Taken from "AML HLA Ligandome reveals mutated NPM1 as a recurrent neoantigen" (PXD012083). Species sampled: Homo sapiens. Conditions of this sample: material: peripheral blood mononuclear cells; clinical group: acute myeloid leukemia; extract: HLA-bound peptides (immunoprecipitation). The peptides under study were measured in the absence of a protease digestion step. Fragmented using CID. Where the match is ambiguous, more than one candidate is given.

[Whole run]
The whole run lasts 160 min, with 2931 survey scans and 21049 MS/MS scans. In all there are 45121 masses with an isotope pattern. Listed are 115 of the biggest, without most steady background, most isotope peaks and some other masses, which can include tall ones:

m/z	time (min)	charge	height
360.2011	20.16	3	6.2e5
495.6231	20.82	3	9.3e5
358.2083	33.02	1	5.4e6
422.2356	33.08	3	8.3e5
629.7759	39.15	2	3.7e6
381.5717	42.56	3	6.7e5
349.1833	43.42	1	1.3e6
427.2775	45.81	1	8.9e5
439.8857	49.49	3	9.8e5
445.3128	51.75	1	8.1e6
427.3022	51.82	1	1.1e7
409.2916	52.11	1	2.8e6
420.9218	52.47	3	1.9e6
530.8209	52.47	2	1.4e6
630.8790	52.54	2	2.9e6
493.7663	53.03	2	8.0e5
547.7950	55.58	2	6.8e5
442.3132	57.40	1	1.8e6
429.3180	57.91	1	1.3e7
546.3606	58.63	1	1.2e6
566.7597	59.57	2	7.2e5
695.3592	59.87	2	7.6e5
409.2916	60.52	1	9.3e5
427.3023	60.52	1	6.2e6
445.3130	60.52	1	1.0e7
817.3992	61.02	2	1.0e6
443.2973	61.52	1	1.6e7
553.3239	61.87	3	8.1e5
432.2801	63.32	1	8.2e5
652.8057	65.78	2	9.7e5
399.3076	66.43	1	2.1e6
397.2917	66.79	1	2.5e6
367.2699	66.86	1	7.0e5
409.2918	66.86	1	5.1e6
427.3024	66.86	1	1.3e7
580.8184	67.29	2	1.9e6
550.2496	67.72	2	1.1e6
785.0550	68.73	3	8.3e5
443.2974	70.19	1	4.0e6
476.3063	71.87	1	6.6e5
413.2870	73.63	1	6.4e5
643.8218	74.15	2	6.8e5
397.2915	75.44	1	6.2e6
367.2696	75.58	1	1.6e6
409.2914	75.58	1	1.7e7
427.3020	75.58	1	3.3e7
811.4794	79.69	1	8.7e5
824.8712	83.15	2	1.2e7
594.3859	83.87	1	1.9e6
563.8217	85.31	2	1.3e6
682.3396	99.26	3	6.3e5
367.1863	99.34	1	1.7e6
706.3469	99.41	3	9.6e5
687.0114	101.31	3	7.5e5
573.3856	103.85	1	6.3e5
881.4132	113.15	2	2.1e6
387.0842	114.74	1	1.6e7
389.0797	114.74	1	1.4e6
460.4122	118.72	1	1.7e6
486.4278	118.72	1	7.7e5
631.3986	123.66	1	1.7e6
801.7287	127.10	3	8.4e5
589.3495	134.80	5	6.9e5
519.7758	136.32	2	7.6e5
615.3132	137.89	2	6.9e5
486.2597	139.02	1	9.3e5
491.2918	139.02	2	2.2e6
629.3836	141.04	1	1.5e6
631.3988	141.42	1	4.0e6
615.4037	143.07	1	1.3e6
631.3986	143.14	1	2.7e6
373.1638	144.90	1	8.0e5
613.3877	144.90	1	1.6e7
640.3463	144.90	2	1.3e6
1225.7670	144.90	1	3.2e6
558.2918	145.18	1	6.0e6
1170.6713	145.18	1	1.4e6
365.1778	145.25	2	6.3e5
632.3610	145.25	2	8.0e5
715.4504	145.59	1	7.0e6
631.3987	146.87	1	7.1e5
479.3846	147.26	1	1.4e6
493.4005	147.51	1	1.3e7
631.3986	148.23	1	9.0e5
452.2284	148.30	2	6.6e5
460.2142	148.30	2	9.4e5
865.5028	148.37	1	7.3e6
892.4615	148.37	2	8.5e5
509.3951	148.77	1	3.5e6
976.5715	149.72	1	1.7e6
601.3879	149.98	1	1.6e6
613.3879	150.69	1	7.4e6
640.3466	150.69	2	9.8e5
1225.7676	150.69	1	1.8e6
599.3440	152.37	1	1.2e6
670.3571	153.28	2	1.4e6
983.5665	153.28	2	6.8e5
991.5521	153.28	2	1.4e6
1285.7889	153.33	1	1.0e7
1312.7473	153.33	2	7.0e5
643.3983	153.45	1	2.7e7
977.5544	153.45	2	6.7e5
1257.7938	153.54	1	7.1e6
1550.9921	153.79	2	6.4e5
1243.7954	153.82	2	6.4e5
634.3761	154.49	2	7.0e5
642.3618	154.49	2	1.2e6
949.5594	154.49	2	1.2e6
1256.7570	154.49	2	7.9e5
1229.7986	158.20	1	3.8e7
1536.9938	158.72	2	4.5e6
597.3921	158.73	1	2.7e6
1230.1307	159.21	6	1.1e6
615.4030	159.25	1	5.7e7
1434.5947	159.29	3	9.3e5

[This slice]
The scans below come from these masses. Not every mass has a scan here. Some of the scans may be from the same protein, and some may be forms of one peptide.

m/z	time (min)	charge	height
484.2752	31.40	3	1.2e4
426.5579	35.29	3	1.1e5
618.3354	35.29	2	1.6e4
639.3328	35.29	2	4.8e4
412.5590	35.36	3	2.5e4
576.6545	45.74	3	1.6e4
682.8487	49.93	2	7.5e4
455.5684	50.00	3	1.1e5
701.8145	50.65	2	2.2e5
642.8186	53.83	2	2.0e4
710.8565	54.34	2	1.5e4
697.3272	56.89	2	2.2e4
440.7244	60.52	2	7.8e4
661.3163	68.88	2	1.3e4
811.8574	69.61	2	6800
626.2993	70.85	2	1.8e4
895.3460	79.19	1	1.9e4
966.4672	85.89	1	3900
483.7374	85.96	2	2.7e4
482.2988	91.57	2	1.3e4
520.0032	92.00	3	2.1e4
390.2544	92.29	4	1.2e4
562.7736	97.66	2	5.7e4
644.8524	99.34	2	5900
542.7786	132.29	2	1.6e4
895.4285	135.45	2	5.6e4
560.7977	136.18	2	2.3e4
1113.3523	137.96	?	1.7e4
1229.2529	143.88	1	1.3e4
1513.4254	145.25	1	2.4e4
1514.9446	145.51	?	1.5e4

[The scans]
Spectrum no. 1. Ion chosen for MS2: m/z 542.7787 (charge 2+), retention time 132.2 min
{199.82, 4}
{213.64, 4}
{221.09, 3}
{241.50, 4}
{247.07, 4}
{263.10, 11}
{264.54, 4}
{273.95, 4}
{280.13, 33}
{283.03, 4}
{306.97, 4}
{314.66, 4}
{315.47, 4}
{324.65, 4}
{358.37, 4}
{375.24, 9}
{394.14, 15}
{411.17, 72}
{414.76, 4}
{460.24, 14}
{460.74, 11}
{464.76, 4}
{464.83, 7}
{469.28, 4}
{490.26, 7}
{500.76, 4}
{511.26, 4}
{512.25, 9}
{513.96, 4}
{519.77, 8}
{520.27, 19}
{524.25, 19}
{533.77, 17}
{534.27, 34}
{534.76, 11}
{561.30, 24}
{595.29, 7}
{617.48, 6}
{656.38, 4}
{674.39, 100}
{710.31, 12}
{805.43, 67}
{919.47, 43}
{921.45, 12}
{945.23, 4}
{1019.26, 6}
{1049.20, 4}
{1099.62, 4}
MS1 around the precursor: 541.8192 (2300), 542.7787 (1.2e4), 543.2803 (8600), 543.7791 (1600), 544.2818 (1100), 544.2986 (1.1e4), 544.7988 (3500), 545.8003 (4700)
Possible identities:
#1 KVFDAIMNF [99%]
Explained peaks: y2-NH3 263.10, y2 280.13, b3 375.24, y3-NH3 394.14, y3 411.17, b8^2+ 460.24, b4 490.26, y4 524.25, p-H2O^2+ 533.77, p-NH3^2+ 534.27, b5 561.30, y5 595.29, b6-H2O 656.38, b6 674.39, y6 710.31, b7 805.43, b8 919.47

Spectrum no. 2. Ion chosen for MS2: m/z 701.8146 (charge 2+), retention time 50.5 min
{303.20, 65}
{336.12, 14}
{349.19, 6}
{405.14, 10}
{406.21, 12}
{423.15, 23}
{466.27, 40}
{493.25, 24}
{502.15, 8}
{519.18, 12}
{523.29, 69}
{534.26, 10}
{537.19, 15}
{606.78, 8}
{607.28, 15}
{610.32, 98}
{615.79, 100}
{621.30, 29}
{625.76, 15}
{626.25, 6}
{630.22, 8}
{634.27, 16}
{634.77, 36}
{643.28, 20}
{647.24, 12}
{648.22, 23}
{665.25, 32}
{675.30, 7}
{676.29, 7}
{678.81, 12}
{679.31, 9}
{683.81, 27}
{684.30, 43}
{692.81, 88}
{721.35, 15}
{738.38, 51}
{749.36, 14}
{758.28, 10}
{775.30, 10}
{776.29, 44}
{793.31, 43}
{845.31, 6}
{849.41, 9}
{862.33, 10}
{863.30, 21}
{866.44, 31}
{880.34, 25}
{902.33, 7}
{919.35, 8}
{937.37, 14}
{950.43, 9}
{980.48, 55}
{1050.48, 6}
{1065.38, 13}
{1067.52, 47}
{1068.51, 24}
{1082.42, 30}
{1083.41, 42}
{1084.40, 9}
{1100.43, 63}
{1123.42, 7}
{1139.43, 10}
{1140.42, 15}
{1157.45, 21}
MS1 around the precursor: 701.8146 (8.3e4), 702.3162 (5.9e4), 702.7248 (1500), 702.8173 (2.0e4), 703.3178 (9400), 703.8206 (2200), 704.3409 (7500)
Possible identities:
#1 GDYSNQQSGYGKV [99%]
Explained peaks: y3 303.20, b3 336.12, YGK internal 349.19, b4-H2O 405.14, GYGK internal 406.21, b4 423.15, y4 466.27, b5-H2O 519.18, y5 523.29, y10^2+ 534.26, b5 537.19, y11-H2O^2+ 606.78, y11-NH3^2+ 607.28, y6 610.32, y11^2+ 615.79, b12-H2O^2+ 634.27, b12-NH3^2+ 634.77, b12^2+ 643.28, b6-H2O 647.24, b6-NH3 648.22, b6 665.25, p-H2O^2+ 692.81, y7-NH3 721.35, y7 738.38, b7-H2O 775.30, b7-NH3 776.29, b7 793.31, y8-NH3 849.41, b8-H2O 862.33, y8 866.44, b8 880.34, b9-H2O 919.35, b9 937.37, y9 980.48, y10-NH3 1050.48, y10 1067.52, b10-H2O 1082.42, b10-NH3 1083.41, b10 1100.43, b11-H2O 1139.43, b11-NH3 1140.42, b11 1157.45

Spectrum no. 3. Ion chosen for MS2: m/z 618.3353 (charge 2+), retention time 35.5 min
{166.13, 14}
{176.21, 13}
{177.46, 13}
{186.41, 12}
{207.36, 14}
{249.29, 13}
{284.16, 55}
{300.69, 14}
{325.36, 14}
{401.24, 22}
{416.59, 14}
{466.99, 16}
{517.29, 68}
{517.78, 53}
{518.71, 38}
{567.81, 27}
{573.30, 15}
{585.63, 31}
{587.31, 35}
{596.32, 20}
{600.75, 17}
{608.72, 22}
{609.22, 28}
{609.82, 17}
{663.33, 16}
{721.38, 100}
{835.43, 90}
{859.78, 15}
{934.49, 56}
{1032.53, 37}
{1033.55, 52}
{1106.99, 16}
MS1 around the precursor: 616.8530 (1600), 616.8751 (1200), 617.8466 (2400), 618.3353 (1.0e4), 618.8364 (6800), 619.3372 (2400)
Possible identities:
#1 TTVVNPKYEGK [99%]
Explained peaks: b3-H2O 284.16, b4 401.24, y9^2+ 517.29, y10^2+ 567.81, p-NH3^2+ 609.82, y6 721.38, y7 835.43, y8 934.49, b9 1032.53, y9 1033.55

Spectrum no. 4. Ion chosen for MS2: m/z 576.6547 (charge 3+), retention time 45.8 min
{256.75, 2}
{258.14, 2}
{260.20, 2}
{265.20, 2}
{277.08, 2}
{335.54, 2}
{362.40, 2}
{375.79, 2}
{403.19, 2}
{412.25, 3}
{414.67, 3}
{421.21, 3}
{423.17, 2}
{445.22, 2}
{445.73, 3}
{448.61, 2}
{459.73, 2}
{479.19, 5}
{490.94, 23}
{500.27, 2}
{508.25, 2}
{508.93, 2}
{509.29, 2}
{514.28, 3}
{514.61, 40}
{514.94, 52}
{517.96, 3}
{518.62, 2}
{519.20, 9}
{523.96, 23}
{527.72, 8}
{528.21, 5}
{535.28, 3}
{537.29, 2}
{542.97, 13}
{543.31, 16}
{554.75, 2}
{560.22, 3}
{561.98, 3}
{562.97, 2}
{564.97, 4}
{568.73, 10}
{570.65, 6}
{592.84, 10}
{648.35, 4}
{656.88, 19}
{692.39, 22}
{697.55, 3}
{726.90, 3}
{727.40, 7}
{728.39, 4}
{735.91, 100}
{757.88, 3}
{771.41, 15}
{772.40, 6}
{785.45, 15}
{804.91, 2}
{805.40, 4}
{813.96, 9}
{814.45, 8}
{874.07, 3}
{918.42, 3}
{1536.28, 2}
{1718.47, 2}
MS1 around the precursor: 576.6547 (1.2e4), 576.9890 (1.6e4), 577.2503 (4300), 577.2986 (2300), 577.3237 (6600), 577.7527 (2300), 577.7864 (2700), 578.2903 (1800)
Possible identities:
#1 TGVSAQVQKQRARELG [99%]
Explained peaks: b3 258.14, y13^3+ 490.94, b10^2+ 514.28, y14^3+ 523.96, y15^3+ 542.97, y9^2+ 543.31, p-H2O^3+ 570.65, y10^2+ 592.84, y11-NH3^2+ 648.35, y11^2+ 656.88, y12^2+ 692.39, y13-H2O^2+ 726.90, y13-NH3^2+ 727.40, y13^2+ 735.91, b8 771.41, y14^2+ 785.45, y15^2+ 813.96

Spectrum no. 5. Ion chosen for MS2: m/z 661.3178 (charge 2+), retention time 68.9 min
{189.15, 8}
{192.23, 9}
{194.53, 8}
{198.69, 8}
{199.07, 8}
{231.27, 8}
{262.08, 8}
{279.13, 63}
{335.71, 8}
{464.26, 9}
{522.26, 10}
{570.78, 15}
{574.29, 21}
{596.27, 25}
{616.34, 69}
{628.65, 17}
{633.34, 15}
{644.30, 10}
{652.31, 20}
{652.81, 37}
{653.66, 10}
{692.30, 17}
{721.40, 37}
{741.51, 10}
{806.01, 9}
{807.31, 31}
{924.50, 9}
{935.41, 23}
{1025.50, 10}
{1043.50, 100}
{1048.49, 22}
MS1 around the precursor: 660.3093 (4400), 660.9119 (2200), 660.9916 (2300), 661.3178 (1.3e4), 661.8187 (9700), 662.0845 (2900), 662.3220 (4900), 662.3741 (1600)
Possible identities:
#1 SSVLKDPDSNPY [99%]
Explained peaks: y2 279.13, b11^2+ 570.78, y10^2+ 574.29, p-H2O^2+ 652.31, p-NH3^2+ 652.81, y7 807.31, y8 935.41, b10 1043.50, y9 1048.49

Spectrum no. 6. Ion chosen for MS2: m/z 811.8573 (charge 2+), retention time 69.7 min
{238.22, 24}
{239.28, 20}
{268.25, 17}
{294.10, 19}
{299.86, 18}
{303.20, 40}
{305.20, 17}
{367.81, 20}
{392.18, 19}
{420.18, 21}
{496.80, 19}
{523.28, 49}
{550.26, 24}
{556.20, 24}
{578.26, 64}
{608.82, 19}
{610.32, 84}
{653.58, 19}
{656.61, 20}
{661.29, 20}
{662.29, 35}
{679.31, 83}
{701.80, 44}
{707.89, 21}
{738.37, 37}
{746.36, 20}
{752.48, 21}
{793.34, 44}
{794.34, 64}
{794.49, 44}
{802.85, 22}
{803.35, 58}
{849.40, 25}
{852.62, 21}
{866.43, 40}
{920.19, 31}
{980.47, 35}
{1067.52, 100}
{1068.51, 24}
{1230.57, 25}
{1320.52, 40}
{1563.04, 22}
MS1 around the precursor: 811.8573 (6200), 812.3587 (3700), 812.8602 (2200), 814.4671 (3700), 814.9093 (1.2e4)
Compared with scan 2, the neutral mass is about 220.09 Da heavier. The peaks in common include that scan's y3, y5, y6, y7, y8, y9 and y10. Shifted by that mass: scan 2's b3 to 556.20 (b5 here), b10 to 1320.52 (b12 here).
Possible identities:
#1 GYGDYSNQQSGYGKV [99%]
Explained peaks: y3 303.20, y5 523.28, b5 556.20, y6 610.32, y13^2+ 701.80, y7 738.37, p-H2O^2+ 802.85, p-NH3^2+ 803.35, y8-NH3 849.40, y8 866.43, y9 980.47, y10 1067.52, y11 1230.57, b12 1320.52

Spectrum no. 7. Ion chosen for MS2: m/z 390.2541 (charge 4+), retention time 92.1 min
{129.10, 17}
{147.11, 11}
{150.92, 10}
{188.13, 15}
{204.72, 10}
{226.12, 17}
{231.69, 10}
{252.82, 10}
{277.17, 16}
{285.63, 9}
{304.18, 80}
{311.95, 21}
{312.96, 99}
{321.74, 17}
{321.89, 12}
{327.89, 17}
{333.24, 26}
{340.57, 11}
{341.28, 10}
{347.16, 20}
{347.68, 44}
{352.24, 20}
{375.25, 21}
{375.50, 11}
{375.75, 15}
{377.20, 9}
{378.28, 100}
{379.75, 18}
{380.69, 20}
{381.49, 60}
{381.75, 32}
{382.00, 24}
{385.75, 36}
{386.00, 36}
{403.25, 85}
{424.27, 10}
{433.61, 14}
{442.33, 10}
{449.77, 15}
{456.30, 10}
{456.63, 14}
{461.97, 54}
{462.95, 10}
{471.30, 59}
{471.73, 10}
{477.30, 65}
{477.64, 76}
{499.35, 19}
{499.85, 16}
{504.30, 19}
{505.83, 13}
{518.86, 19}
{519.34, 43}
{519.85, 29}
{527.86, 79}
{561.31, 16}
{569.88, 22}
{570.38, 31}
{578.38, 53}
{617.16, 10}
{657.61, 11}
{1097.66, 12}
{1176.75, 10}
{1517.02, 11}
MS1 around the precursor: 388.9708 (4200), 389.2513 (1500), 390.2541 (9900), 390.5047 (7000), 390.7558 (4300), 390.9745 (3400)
Possible identities:
#1 RFVTGNKILRILK [99%]
Explained peaks: y1-H2O 129.10, y1 147.11, b2 304.18, y5^2+ 321.74, y8^3+ 333.24, y9^3+ 352.24, a3 375.25, y6^2+ 378.28, p-H2O^4+ 385.75, p-NH3^4+ 386.00, b3 403.25, b11^3+ 433.61, y7^2+ 442.33, b8-H2O^2+ 449.77, b12^3+ 471.30, y8^2+ 499.35, b4 504.30, y9-NH3^2+ 519.34, y9^2+ 527.86, b5 561.31, y10-NH3^2+ 569.88, y10-NH3^2+ iso1 570.38, y10^2+ 578.38

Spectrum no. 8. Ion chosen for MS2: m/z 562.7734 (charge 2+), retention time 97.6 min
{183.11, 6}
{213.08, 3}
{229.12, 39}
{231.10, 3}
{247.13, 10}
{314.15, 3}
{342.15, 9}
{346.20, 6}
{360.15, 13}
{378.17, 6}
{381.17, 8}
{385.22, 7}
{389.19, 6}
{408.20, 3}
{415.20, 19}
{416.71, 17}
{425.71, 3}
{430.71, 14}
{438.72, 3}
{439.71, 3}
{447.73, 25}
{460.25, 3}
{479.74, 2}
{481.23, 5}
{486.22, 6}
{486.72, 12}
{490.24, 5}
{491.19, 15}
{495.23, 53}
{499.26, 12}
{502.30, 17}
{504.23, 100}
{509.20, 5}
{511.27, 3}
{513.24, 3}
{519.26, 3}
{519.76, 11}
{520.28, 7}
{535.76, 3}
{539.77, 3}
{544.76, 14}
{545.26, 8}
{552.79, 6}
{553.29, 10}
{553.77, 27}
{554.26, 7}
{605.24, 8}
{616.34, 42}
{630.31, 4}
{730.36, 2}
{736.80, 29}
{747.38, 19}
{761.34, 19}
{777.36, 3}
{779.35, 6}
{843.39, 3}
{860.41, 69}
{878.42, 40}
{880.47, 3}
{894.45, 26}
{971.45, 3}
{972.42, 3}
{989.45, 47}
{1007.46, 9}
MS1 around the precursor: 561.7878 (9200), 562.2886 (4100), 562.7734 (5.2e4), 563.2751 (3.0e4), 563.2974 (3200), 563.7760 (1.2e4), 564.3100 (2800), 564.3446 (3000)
Possible identities:
#1 ETFMNRVEV [99%]
Explained peaks: b2-H2O 213.08, y2-H2O 229.12, b2 231.10, y2 247.13, y3 346.20, b3-H2O 360.15, b3 378.17, b6-H2O^2+ 381.17, RVE internal 385.22, b7-H2O^2+ 430.71, y7-H2O^2+ 438.72, b7^2+ 439.71, y7^2+ 447.73, b4-H2O 491.19, b8-H2O^2+ 495.23, NRVE internal 499.26, y4 502.30, b8^2+ 504.23, b4 509.20, p-H2O^2+ 553.77, p-NH3^2+ 554.26, b5-H2O 605.24, y5 616.34, y6-NH3 730.36, y6 747.38, b6-H2O 761.34, b6 779.35, b7-H2O 860.41, b7 878.42, y7 894.45, b8-H2O 989.45, b8 1007.46

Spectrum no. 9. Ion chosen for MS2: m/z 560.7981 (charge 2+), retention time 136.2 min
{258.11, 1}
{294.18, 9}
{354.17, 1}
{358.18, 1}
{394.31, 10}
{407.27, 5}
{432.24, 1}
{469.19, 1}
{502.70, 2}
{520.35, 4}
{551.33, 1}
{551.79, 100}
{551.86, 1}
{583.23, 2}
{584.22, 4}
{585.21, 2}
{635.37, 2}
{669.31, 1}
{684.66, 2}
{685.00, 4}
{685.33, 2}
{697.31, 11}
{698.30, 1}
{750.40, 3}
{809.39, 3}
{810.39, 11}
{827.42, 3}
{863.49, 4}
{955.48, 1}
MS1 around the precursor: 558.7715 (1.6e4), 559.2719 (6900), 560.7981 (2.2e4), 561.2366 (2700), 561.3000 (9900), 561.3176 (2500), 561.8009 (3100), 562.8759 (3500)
Possible identities:
#1 QELDDILKF [99%]
Explained peaks: b2 258.11, y2 294.18, b3-NH3 354.17, y3 407.27, y7^2+ 432.24, b4-NH3 469.19, y4 520.35, p-H2O^2+ 551.79, b5-H2O 583.23, b5-NH3 584.22, y5 635.37, b6-NH3 697.31, y6 750.40, b7-H2O 809.39, b7-NH3 810.39, b7 827.42, y7 863.49

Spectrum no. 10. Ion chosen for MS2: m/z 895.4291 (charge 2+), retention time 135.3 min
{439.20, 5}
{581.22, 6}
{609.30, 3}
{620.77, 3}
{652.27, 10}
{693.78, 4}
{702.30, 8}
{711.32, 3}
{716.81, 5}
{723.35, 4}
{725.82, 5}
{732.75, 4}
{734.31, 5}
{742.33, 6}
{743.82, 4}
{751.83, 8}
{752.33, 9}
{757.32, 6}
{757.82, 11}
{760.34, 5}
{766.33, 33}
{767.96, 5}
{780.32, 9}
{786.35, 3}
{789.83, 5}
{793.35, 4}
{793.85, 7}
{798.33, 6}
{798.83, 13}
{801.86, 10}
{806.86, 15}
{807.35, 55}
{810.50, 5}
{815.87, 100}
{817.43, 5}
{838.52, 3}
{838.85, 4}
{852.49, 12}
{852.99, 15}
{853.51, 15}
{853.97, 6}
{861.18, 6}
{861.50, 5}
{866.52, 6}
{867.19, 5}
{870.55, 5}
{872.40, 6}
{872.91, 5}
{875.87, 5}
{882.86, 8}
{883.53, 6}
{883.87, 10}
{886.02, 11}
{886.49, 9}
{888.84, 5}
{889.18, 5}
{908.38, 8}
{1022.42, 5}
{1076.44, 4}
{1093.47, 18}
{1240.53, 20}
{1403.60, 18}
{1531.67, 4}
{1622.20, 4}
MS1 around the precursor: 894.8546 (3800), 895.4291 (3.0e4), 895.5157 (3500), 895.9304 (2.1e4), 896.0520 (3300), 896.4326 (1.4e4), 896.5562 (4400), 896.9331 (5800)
Possible identities: no confident match

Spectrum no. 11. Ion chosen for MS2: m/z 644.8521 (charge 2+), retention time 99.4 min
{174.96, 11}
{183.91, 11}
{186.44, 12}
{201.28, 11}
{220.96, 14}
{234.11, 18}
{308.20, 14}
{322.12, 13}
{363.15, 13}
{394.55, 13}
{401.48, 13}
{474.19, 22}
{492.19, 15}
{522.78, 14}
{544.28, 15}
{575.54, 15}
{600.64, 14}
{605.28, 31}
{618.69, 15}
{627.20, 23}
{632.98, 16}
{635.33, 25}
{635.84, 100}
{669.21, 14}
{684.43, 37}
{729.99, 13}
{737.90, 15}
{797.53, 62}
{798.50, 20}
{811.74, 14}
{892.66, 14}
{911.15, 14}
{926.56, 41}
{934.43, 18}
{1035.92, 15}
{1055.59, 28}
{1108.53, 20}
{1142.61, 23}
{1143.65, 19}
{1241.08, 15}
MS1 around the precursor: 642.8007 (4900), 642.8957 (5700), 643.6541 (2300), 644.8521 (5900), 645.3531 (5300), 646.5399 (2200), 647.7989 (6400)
Possible identities:
#1 KIIESIIEESQ [99%]
Explained peaks: y2 234.11, y3 363.15, y4-H2O 474.19, y4 492.19, y5 605.28, p-H2O^2+ 635.84, b6 684.43, b8 926.56, y8 934.43, b9 1055.59, b10 1142.61

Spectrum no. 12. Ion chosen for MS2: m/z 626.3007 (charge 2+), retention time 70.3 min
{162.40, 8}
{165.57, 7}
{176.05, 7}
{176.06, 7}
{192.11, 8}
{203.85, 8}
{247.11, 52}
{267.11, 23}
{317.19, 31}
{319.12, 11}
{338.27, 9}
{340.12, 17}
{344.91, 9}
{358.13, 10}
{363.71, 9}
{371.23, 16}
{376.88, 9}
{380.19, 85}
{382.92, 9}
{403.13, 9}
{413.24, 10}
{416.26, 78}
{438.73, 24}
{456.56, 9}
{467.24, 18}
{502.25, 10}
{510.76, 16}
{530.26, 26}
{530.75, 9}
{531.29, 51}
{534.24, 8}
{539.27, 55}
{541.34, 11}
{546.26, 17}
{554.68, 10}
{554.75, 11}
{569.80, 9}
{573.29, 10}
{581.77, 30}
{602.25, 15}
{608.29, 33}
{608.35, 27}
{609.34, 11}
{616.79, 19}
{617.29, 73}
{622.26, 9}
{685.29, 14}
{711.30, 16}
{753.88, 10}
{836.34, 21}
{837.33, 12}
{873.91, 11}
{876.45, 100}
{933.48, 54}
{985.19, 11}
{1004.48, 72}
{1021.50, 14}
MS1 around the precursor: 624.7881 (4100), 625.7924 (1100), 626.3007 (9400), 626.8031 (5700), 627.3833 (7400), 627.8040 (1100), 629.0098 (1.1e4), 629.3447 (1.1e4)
Possible identities:
#1 SSGSGPFTDVRAA [99%]
Explained peaks: y3 317.19, b4 319.12, b5-H2O 358.13, y4 416.26, y8^2+ 438.73, y9^2+ 467.24, y10^2+ 510.76, y11-H2O^2+ 530.26, y11-NH3^2+ 530.75, y5 531.29, y11^2+ 539.27, b11^2+ 546.26, b12^2+ 581.77, b7-H2O 602.25, p-H2O^2+ 617.29, b9 836.34, y8 876.45, y9 933.48

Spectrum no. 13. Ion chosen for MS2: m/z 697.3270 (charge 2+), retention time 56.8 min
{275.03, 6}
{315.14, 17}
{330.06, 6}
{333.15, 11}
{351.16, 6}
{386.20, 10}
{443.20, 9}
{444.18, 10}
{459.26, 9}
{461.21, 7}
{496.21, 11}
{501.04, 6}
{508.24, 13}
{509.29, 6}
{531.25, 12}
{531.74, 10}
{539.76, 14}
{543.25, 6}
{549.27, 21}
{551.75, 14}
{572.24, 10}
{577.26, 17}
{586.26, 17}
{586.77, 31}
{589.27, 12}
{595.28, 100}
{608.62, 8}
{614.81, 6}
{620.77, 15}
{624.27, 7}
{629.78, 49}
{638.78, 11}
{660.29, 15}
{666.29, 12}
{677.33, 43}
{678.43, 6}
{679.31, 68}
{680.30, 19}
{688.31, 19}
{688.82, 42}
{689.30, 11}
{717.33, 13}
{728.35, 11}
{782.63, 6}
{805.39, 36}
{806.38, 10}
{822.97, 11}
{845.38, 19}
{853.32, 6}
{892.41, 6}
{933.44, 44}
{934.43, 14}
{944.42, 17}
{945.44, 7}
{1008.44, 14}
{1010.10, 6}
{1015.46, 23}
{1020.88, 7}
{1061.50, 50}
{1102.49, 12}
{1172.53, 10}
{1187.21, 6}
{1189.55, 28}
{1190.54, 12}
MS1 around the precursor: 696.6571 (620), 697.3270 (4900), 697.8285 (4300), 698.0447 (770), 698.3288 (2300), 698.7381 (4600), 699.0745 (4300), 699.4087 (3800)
Possible identities:
#1 KEQYQQQQQW [99%]
Explained peaks: y2-H2O 315.14, y2 333.15, b3 386.20, y3-H2O 443.20, y3-NH3 444.18, y3 461.21, b8^2+ 531.25, b4 549.27, y4-NH3 572.24, b9-NH3^2+ 586.77, y4 589.27, b9^2+ 595.28, b5-NH3 660.29, b5 677.33, p-H2O^2+ 688.31, p-NH3^2+ 688.82, y5 717.33, b6 805.39, y6 845.38, b7 933.44, y7 1008.44, b8 1061.50, b9-NH3 1172.53, b9 1189.55

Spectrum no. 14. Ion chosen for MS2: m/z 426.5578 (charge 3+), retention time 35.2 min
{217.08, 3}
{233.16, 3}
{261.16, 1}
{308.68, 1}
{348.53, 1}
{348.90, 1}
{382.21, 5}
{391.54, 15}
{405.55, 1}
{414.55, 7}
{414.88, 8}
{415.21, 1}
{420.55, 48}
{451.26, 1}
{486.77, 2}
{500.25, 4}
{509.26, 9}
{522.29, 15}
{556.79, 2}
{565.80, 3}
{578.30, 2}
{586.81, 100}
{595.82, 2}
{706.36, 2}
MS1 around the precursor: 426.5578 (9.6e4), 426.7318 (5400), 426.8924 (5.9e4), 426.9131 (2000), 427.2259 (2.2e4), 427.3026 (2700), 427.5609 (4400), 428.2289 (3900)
Possible identities:
#1 FLRAQERAAES [99%]
Explained peaks: y2-H2O 217.08, a2 233.16, b2 261.16, b5^2+ 308.68, p-H2O^3+ 420.55, b7^2+ 451.26, b8^2+ 486.77, y9-H2O^2+ 500.25, y9^2+ 509.26, b9^2+ 522.29, y10-H2O^2+ 556.79, y10^2+ 565.80, b10-NH3^2+ 578.30, b10^2+ 586.81

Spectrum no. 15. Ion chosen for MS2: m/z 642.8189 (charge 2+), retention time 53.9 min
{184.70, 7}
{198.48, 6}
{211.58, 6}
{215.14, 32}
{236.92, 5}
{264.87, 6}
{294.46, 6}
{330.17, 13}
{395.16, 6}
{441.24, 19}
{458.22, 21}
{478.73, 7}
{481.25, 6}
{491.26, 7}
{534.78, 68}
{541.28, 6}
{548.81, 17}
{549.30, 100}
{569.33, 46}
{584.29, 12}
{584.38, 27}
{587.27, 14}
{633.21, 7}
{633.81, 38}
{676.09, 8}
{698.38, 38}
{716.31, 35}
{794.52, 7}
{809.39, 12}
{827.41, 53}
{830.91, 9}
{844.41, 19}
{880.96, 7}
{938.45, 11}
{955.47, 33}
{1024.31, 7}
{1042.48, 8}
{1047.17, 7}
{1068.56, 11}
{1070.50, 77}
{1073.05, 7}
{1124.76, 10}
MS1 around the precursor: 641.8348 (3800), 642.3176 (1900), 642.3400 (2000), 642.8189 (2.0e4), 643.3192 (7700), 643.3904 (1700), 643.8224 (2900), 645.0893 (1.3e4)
Possible identities:
#1 SEIQEEKPEPV [99%]
Explained peaks: y2 215.14, b3 330.17, y4 441.24, b4 458.22, y9^2+ 534.78, y5 569.33, b10^2+ 584.29, b5 587.27, p-H2O^2+ 633.81, y6 698.38, b6 716.31, y7 827.41, b7 844.41, y8-NH3 938.45, y8 955.47, y9 1068.56, b9 1070.50

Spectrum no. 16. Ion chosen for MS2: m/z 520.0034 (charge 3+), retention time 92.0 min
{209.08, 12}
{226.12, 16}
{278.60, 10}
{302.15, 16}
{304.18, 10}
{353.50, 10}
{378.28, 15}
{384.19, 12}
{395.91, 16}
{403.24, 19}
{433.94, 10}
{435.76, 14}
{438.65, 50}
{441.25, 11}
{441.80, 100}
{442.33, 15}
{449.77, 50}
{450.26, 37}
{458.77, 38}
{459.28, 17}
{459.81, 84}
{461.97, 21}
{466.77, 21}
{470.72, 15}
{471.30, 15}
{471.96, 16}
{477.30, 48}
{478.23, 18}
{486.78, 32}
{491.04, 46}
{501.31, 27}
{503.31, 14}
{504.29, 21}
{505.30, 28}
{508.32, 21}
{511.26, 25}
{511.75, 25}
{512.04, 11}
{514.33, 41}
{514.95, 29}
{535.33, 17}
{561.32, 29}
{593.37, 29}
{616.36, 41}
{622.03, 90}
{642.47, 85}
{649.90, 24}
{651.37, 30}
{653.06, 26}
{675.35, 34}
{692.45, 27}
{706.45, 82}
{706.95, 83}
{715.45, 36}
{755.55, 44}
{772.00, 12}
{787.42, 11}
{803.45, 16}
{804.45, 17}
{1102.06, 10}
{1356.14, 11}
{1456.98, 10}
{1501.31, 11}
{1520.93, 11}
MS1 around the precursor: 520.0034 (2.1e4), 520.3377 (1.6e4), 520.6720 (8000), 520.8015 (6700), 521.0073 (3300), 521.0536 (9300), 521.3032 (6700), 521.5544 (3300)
Same neutral mass as scan 7, in a different charge state and at about the same time. Shared peaks include scan 7's b2, b3, b4, b5, y6^2+ and y7^2+.
Possible identities:
#1 RFVTGNKILRILK [99%]
Explained peaks: b2 304.18, y6^2+ 378.28, b3 403.24, y7^2+ 442.33, b8-H2O^2+ 449.77, b8-NH3^2+ 450.26, b8^2+ 458.77, b4 504.29, p-NH3^3+ 514.33, b5 561.32, b10^2+ 593.37, y5 642.47, b11^2+ 649.90, b6 675.35, y12-H2O^2+ 692.45, b12^2+ 706.45, b12^2+ iso1 706.95, y6 755.55, b7 803.45

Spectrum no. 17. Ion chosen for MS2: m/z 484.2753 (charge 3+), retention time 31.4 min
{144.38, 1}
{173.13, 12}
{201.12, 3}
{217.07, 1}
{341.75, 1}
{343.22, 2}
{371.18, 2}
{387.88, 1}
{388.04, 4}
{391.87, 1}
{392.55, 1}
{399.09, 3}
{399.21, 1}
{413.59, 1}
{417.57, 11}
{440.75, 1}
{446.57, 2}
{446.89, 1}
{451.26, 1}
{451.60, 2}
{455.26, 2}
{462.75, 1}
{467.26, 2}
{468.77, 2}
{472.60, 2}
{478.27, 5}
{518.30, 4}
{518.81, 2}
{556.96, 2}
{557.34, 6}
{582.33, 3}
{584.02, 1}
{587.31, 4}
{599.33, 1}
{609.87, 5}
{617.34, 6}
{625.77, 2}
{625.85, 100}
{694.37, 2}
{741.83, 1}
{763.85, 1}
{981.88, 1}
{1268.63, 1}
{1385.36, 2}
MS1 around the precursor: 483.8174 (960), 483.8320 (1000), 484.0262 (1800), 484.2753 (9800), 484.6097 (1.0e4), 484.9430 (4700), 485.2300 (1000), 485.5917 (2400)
Possible identities:
#1 SISQVNHKPLRTA [99%]
Explained peaks: a2 173.13, b2 201.12, y6^2+ 343.22, y11^3+ 417.57, y12^3+ 455.26, y8^2+ 468.77, p-H2O^3+ 478.27, y9^2+ 518.30, y5 557.34, y10^2+ 582.33, y11-NH3^2+ 617.34, y11^2+ 625.85

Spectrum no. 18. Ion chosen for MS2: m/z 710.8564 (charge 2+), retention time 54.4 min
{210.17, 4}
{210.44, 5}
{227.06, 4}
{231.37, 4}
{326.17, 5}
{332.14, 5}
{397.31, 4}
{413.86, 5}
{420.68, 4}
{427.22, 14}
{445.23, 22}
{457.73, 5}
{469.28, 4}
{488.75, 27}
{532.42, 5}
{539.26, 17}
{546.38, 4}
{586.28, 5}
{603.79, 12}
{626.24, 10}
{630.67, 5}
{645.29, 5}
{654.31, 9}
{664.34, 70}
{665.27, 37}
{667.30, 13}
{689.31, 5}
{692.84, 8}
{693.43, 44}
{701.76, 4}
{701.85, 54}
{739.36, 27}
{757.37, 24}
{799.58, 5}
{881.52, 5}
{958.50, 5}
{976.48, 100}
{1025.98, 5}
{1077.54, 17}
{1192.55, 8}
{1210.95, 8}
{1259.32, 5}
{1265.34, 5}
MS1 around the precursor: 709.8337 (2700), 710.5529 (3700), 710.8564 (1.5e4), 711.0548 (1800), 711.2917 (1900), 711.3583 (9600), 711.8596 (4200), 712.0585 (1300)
Possible identities:
#1 ITETPSQPNSHPI [99%]
Explained peaks: b3-H2O 326.17, TET internal 332.14, b4-H2O 427.22, b4 445.23, y9^2+ 488.75, y10^2+ 539.26, y11^2+ 603.79, y12^2+ 654.31, y6 664.34, p-H2O^2+ 701.85, b7-H2O 739.36, b7 757.37, y9 976.48, y10 1077.54, b11 1192.55

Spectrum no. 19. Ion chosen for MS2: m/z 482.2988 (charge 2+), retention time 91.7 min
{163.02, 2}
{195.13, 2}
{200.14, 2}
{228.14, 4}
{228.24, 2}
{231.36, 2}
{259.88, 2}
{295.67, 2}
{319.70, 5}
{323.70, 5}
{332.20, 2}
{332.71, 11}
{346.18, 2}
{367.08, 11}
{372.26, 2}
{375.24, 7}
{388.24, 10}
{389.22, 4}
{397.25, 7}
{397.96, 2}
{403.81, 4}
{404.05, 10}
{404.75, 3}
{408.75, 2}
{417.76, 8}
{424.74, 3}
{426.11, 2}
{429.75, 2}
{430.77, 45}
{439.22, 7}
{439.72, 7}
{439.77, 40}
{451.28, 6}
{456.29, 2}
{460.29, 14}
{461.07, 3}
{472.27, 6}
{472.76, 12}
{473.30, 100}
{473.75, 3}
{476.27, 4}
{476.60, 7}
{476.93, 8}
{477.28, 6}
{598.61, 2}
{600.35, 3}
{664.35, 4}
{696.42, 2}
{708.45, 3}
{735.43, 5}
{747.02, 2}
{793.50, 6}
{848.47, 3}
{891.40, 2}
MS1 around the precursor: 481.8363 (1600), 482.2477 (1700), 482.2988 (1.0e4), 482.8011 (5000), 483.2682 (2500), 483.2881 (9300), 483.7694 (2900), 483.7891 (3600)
Possible identities: unassigned

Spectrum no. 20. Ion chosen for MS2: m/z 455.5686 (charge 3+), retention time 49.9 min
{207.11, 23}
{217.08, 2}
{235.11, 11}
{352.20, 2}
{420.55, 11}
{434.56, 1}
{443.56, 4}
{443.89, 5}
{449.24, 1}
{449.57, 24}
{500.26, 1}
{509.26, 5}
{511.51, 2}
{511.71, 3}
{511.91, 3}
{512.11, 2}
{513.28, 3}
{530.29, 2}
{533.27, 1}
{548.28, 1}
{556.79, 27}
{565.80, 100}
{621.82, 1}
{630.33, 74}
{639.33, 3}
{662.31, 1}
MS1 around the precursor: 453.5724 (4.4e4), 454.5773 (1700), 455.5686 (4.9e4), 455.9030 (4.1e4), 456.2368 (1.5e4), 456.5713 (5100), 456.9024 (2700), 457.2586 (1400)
Against scan 14, this peptide measures about 87.03 Da heavier. Shared peaks include scan 14's y9^2+. Shifted by that mass, divided by the ion's charge: scan 14's b5^2+ to 352.20 (b6^2+ here), b8^2+ to 530.29 (b9^2+ here), b9^2+ to 565.80 (b10^2+ here), b10^2+ to 630.33 (b11^2+ here).
Possible identities:
#1 SFLRAQERAAES [99%]
Explained peaks: a2 207.11, y2-H2O 217.08, b2 235.11, b6^2+ 352.20, p-H2O^3+ 449.57, y9-H2O^2+ 500.26, y9^2+ 509.26, b9^2+ 530.29, y5 533.27, b10^2+ 565.80, b11-NH3^2+ 621.82, b11^2+ 630.33, y11^2+ 639.33, y6 662.31

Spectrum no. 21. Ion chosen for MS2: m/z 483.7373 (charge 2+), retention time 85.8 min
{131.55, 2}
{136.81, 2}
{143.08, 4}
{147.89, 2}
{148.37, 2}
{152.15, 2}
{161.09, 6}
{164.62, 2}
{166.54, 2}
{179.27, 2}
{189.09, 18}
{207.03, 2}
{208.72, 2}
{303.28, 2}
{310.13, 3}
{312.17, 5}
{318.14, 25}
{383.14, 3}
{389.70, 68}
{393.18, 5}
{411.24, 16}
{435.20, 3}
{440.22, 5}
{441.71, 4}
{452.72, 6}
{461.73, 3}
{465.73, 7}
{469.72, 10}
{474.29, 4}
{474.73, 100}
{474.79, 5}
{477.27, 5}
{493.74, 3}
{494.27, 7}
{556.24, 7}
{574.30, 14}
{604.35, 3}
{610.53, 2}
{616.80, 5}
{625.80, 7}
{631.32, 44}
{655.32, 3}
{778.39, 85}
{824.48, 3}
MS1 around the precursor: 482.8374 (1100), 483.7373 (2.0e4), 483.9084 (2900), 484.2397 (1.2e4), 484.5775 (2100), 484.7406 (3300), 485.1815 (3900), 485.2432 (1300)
Possible identities:
#1 STFGYVHGV [99%]
Explained peaks: a2 161.09, b2 189.09, y3 312.17, b3-H2O 318.14, y7^2+ 389.70, b4 393.18, y4 411.24, y8^2+ 440.22, p-H2O^2+ 474.73, b5 556.24, y5 574.30, y6 631.32, y7 778.39

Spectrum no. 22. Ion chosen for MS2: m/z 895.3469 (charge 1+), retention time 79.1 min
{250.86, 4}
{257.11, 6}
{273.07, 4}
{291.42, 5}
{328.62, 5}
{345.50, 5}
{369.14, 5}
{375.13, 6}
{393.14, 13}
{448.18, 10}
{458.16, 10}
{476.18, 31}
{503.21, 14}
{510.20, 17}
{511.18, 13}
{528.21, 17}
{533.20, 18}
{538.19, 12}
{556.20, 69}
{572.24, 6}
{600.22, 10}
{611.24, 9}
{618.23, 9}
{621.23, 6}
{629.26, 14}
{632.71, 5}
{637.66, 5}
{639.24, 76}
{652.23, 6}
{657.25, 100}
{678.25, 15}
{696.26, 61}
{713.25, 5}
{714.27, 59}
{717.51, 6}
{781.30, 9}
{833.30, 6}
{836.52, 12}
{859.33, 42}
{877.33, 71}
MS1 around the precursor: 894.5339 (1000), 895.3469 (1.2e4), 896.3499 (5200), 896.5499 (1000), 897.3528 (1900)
Possible identities:
#1 GGYDYTGY [99%]
Explained peaks: b4-H2O 375.13, b4 393.14, y4 503.21, a5 528.21, b5-H2O 538.19, b5 556.20, y5-H2O 600.22, y5 618.23, a6 629.26, b6-H2O 639.24, b6 657.25, b7-H2O 696.26, b7 714.27, y6 781.30, p-H2O 877.33

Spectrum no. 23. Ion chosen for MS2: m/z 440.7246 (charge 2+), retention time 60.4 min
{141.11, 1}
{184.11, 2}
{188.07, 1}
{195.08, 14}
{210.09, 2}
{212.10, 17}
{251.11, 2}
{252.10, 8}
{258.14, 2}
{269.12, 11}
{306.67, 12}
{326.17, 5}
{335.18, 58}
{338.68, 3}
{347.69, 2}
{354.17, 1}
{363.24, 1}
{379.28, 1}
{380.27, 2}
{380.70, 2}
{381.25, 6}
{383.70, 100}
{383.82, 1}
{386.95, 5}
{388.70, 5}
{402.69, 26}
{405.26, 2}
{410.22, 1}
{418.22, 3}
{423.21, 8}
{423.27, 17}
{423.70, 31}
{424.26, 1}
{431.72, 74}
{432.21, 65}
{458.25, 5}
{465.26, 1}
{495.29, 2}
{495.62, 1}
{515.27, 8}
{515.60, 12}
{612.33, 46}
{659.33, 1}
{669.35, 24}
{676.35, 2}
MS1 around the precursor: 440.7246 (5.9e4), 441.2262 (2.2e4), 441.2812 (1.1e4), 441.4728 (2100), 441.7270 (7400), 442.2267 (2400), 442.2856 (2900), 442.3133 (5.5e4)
Possible identities:
#1 NPGPGPRW [99%]
Explained peaks: a2 184.11, b2-NH3 195.08, b2 212.10, b3-H2O 251.11, b3-NH3 252.10, y4^2+ 258.14, b3 269.12, y5^2+ 306.67, y6^2+ 335.18, b7^2+ 338.68, y7^2+ 383.70, p-H2O^2+ 431.72, p-NH3^2+ 432.21, y3 458.25, y4 515.27, y5 612.33, b7-NH3 659.33, y6 669.35, b7 676.35

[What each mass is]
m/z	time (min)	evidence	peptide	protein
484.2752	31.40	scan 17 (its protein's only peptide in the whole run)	SISQVNHKPLRTA	FLOT1 (rests on one peptide)
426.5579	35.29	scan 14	FLRAQERAAES	RPL5
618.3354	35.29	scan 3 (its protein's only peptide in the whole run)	TTVVNPKYEGK	ITGB1 (rests on one peptide)
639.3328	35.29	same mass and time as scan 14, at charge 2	FLRAQERAAES	RPL5
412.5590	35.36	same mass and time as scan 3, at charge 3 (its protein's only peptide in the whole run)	TTVVNPKYEGK	ITGB1 (rests on one peptide)
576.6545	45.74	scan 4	TGVSAQVQKQRARELG	CAPN1
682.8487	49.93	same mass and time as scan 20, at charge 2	SFLRAQERAAES	RPL5
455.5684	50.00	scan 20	SFLRAQERAAES	RPL5
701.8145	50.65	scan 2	GDYSNQQSGYGKV	HNRNPD
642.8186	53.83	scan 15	SEIQEEKPEPV	G3BP1
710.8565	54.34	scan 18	ITETPSQPNSHPI	FN1
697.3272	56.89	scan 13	KEQYQQQQQW	HNRNPD
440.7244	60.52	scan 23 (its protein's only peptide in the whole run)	NPGPGPRW	OAZ1 (rests on one peptide)
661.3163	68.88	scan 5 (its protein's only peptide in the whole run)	SSVLKDPDSNPY	FXR1 (or a close relative) (rests on one peptide)
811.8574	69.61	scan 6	GYGDYSNQQSGYGKV	HNRNPD
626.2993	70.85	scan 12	SSGSGPFTDVRAA	FN1
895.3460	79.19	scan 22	GGYDYTGY	HNRNPD (or a close relative)
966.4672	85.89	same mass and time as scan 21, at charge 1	STFGYVHGV	ATP6V1A
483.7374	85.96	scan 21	STFGYVHGV	ATP6V1A
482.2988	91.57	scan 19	unassigned	-
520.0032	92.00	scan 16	RFVTGNKILRILK	RPS13
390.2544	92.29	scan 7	RFVTGNKILRILK	RPS13
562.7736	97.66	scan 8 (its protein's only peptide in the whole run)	ETFMNRVEV	MORF4L1 (rests on one peptide)
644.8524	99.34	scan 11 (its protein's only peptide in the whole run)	KIIESIIEESQ	WDR44 (rests on one peptide)
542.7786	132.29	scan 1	KVFDAIMNF	EEF2
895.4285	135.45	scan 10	unassigned	-
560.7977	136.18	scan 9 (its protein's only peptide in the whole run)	QELDDILKF	CHD4 (or a close relative) (rests on one peptide)
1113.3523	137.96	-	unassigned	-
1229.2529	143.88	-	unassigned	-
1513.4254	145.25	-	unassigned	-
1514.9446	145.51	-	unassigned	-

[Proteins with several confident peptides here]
- Scans 2, 6, 13 and 22: 4 peptides of Heterogeneous nuclear ribonucleoprotein D0 (HNRNPD, Q14103). These scans cover residues 260-269, 316-323 and 328-342 of its 355 residues. 1 of the peptides could also come from a close relative.
- Scans 12 and 18: 2 peptides of Fibronectin (FN1, P02751). These scans cover residues 280-292 and 616-628 of its 2477 residues.
- Scans 14 and 20: 2 peptides of Large ribosomal subunit protein uL18 (RPL5, P46777). These scans cover residues 286-297 of its 297 residues.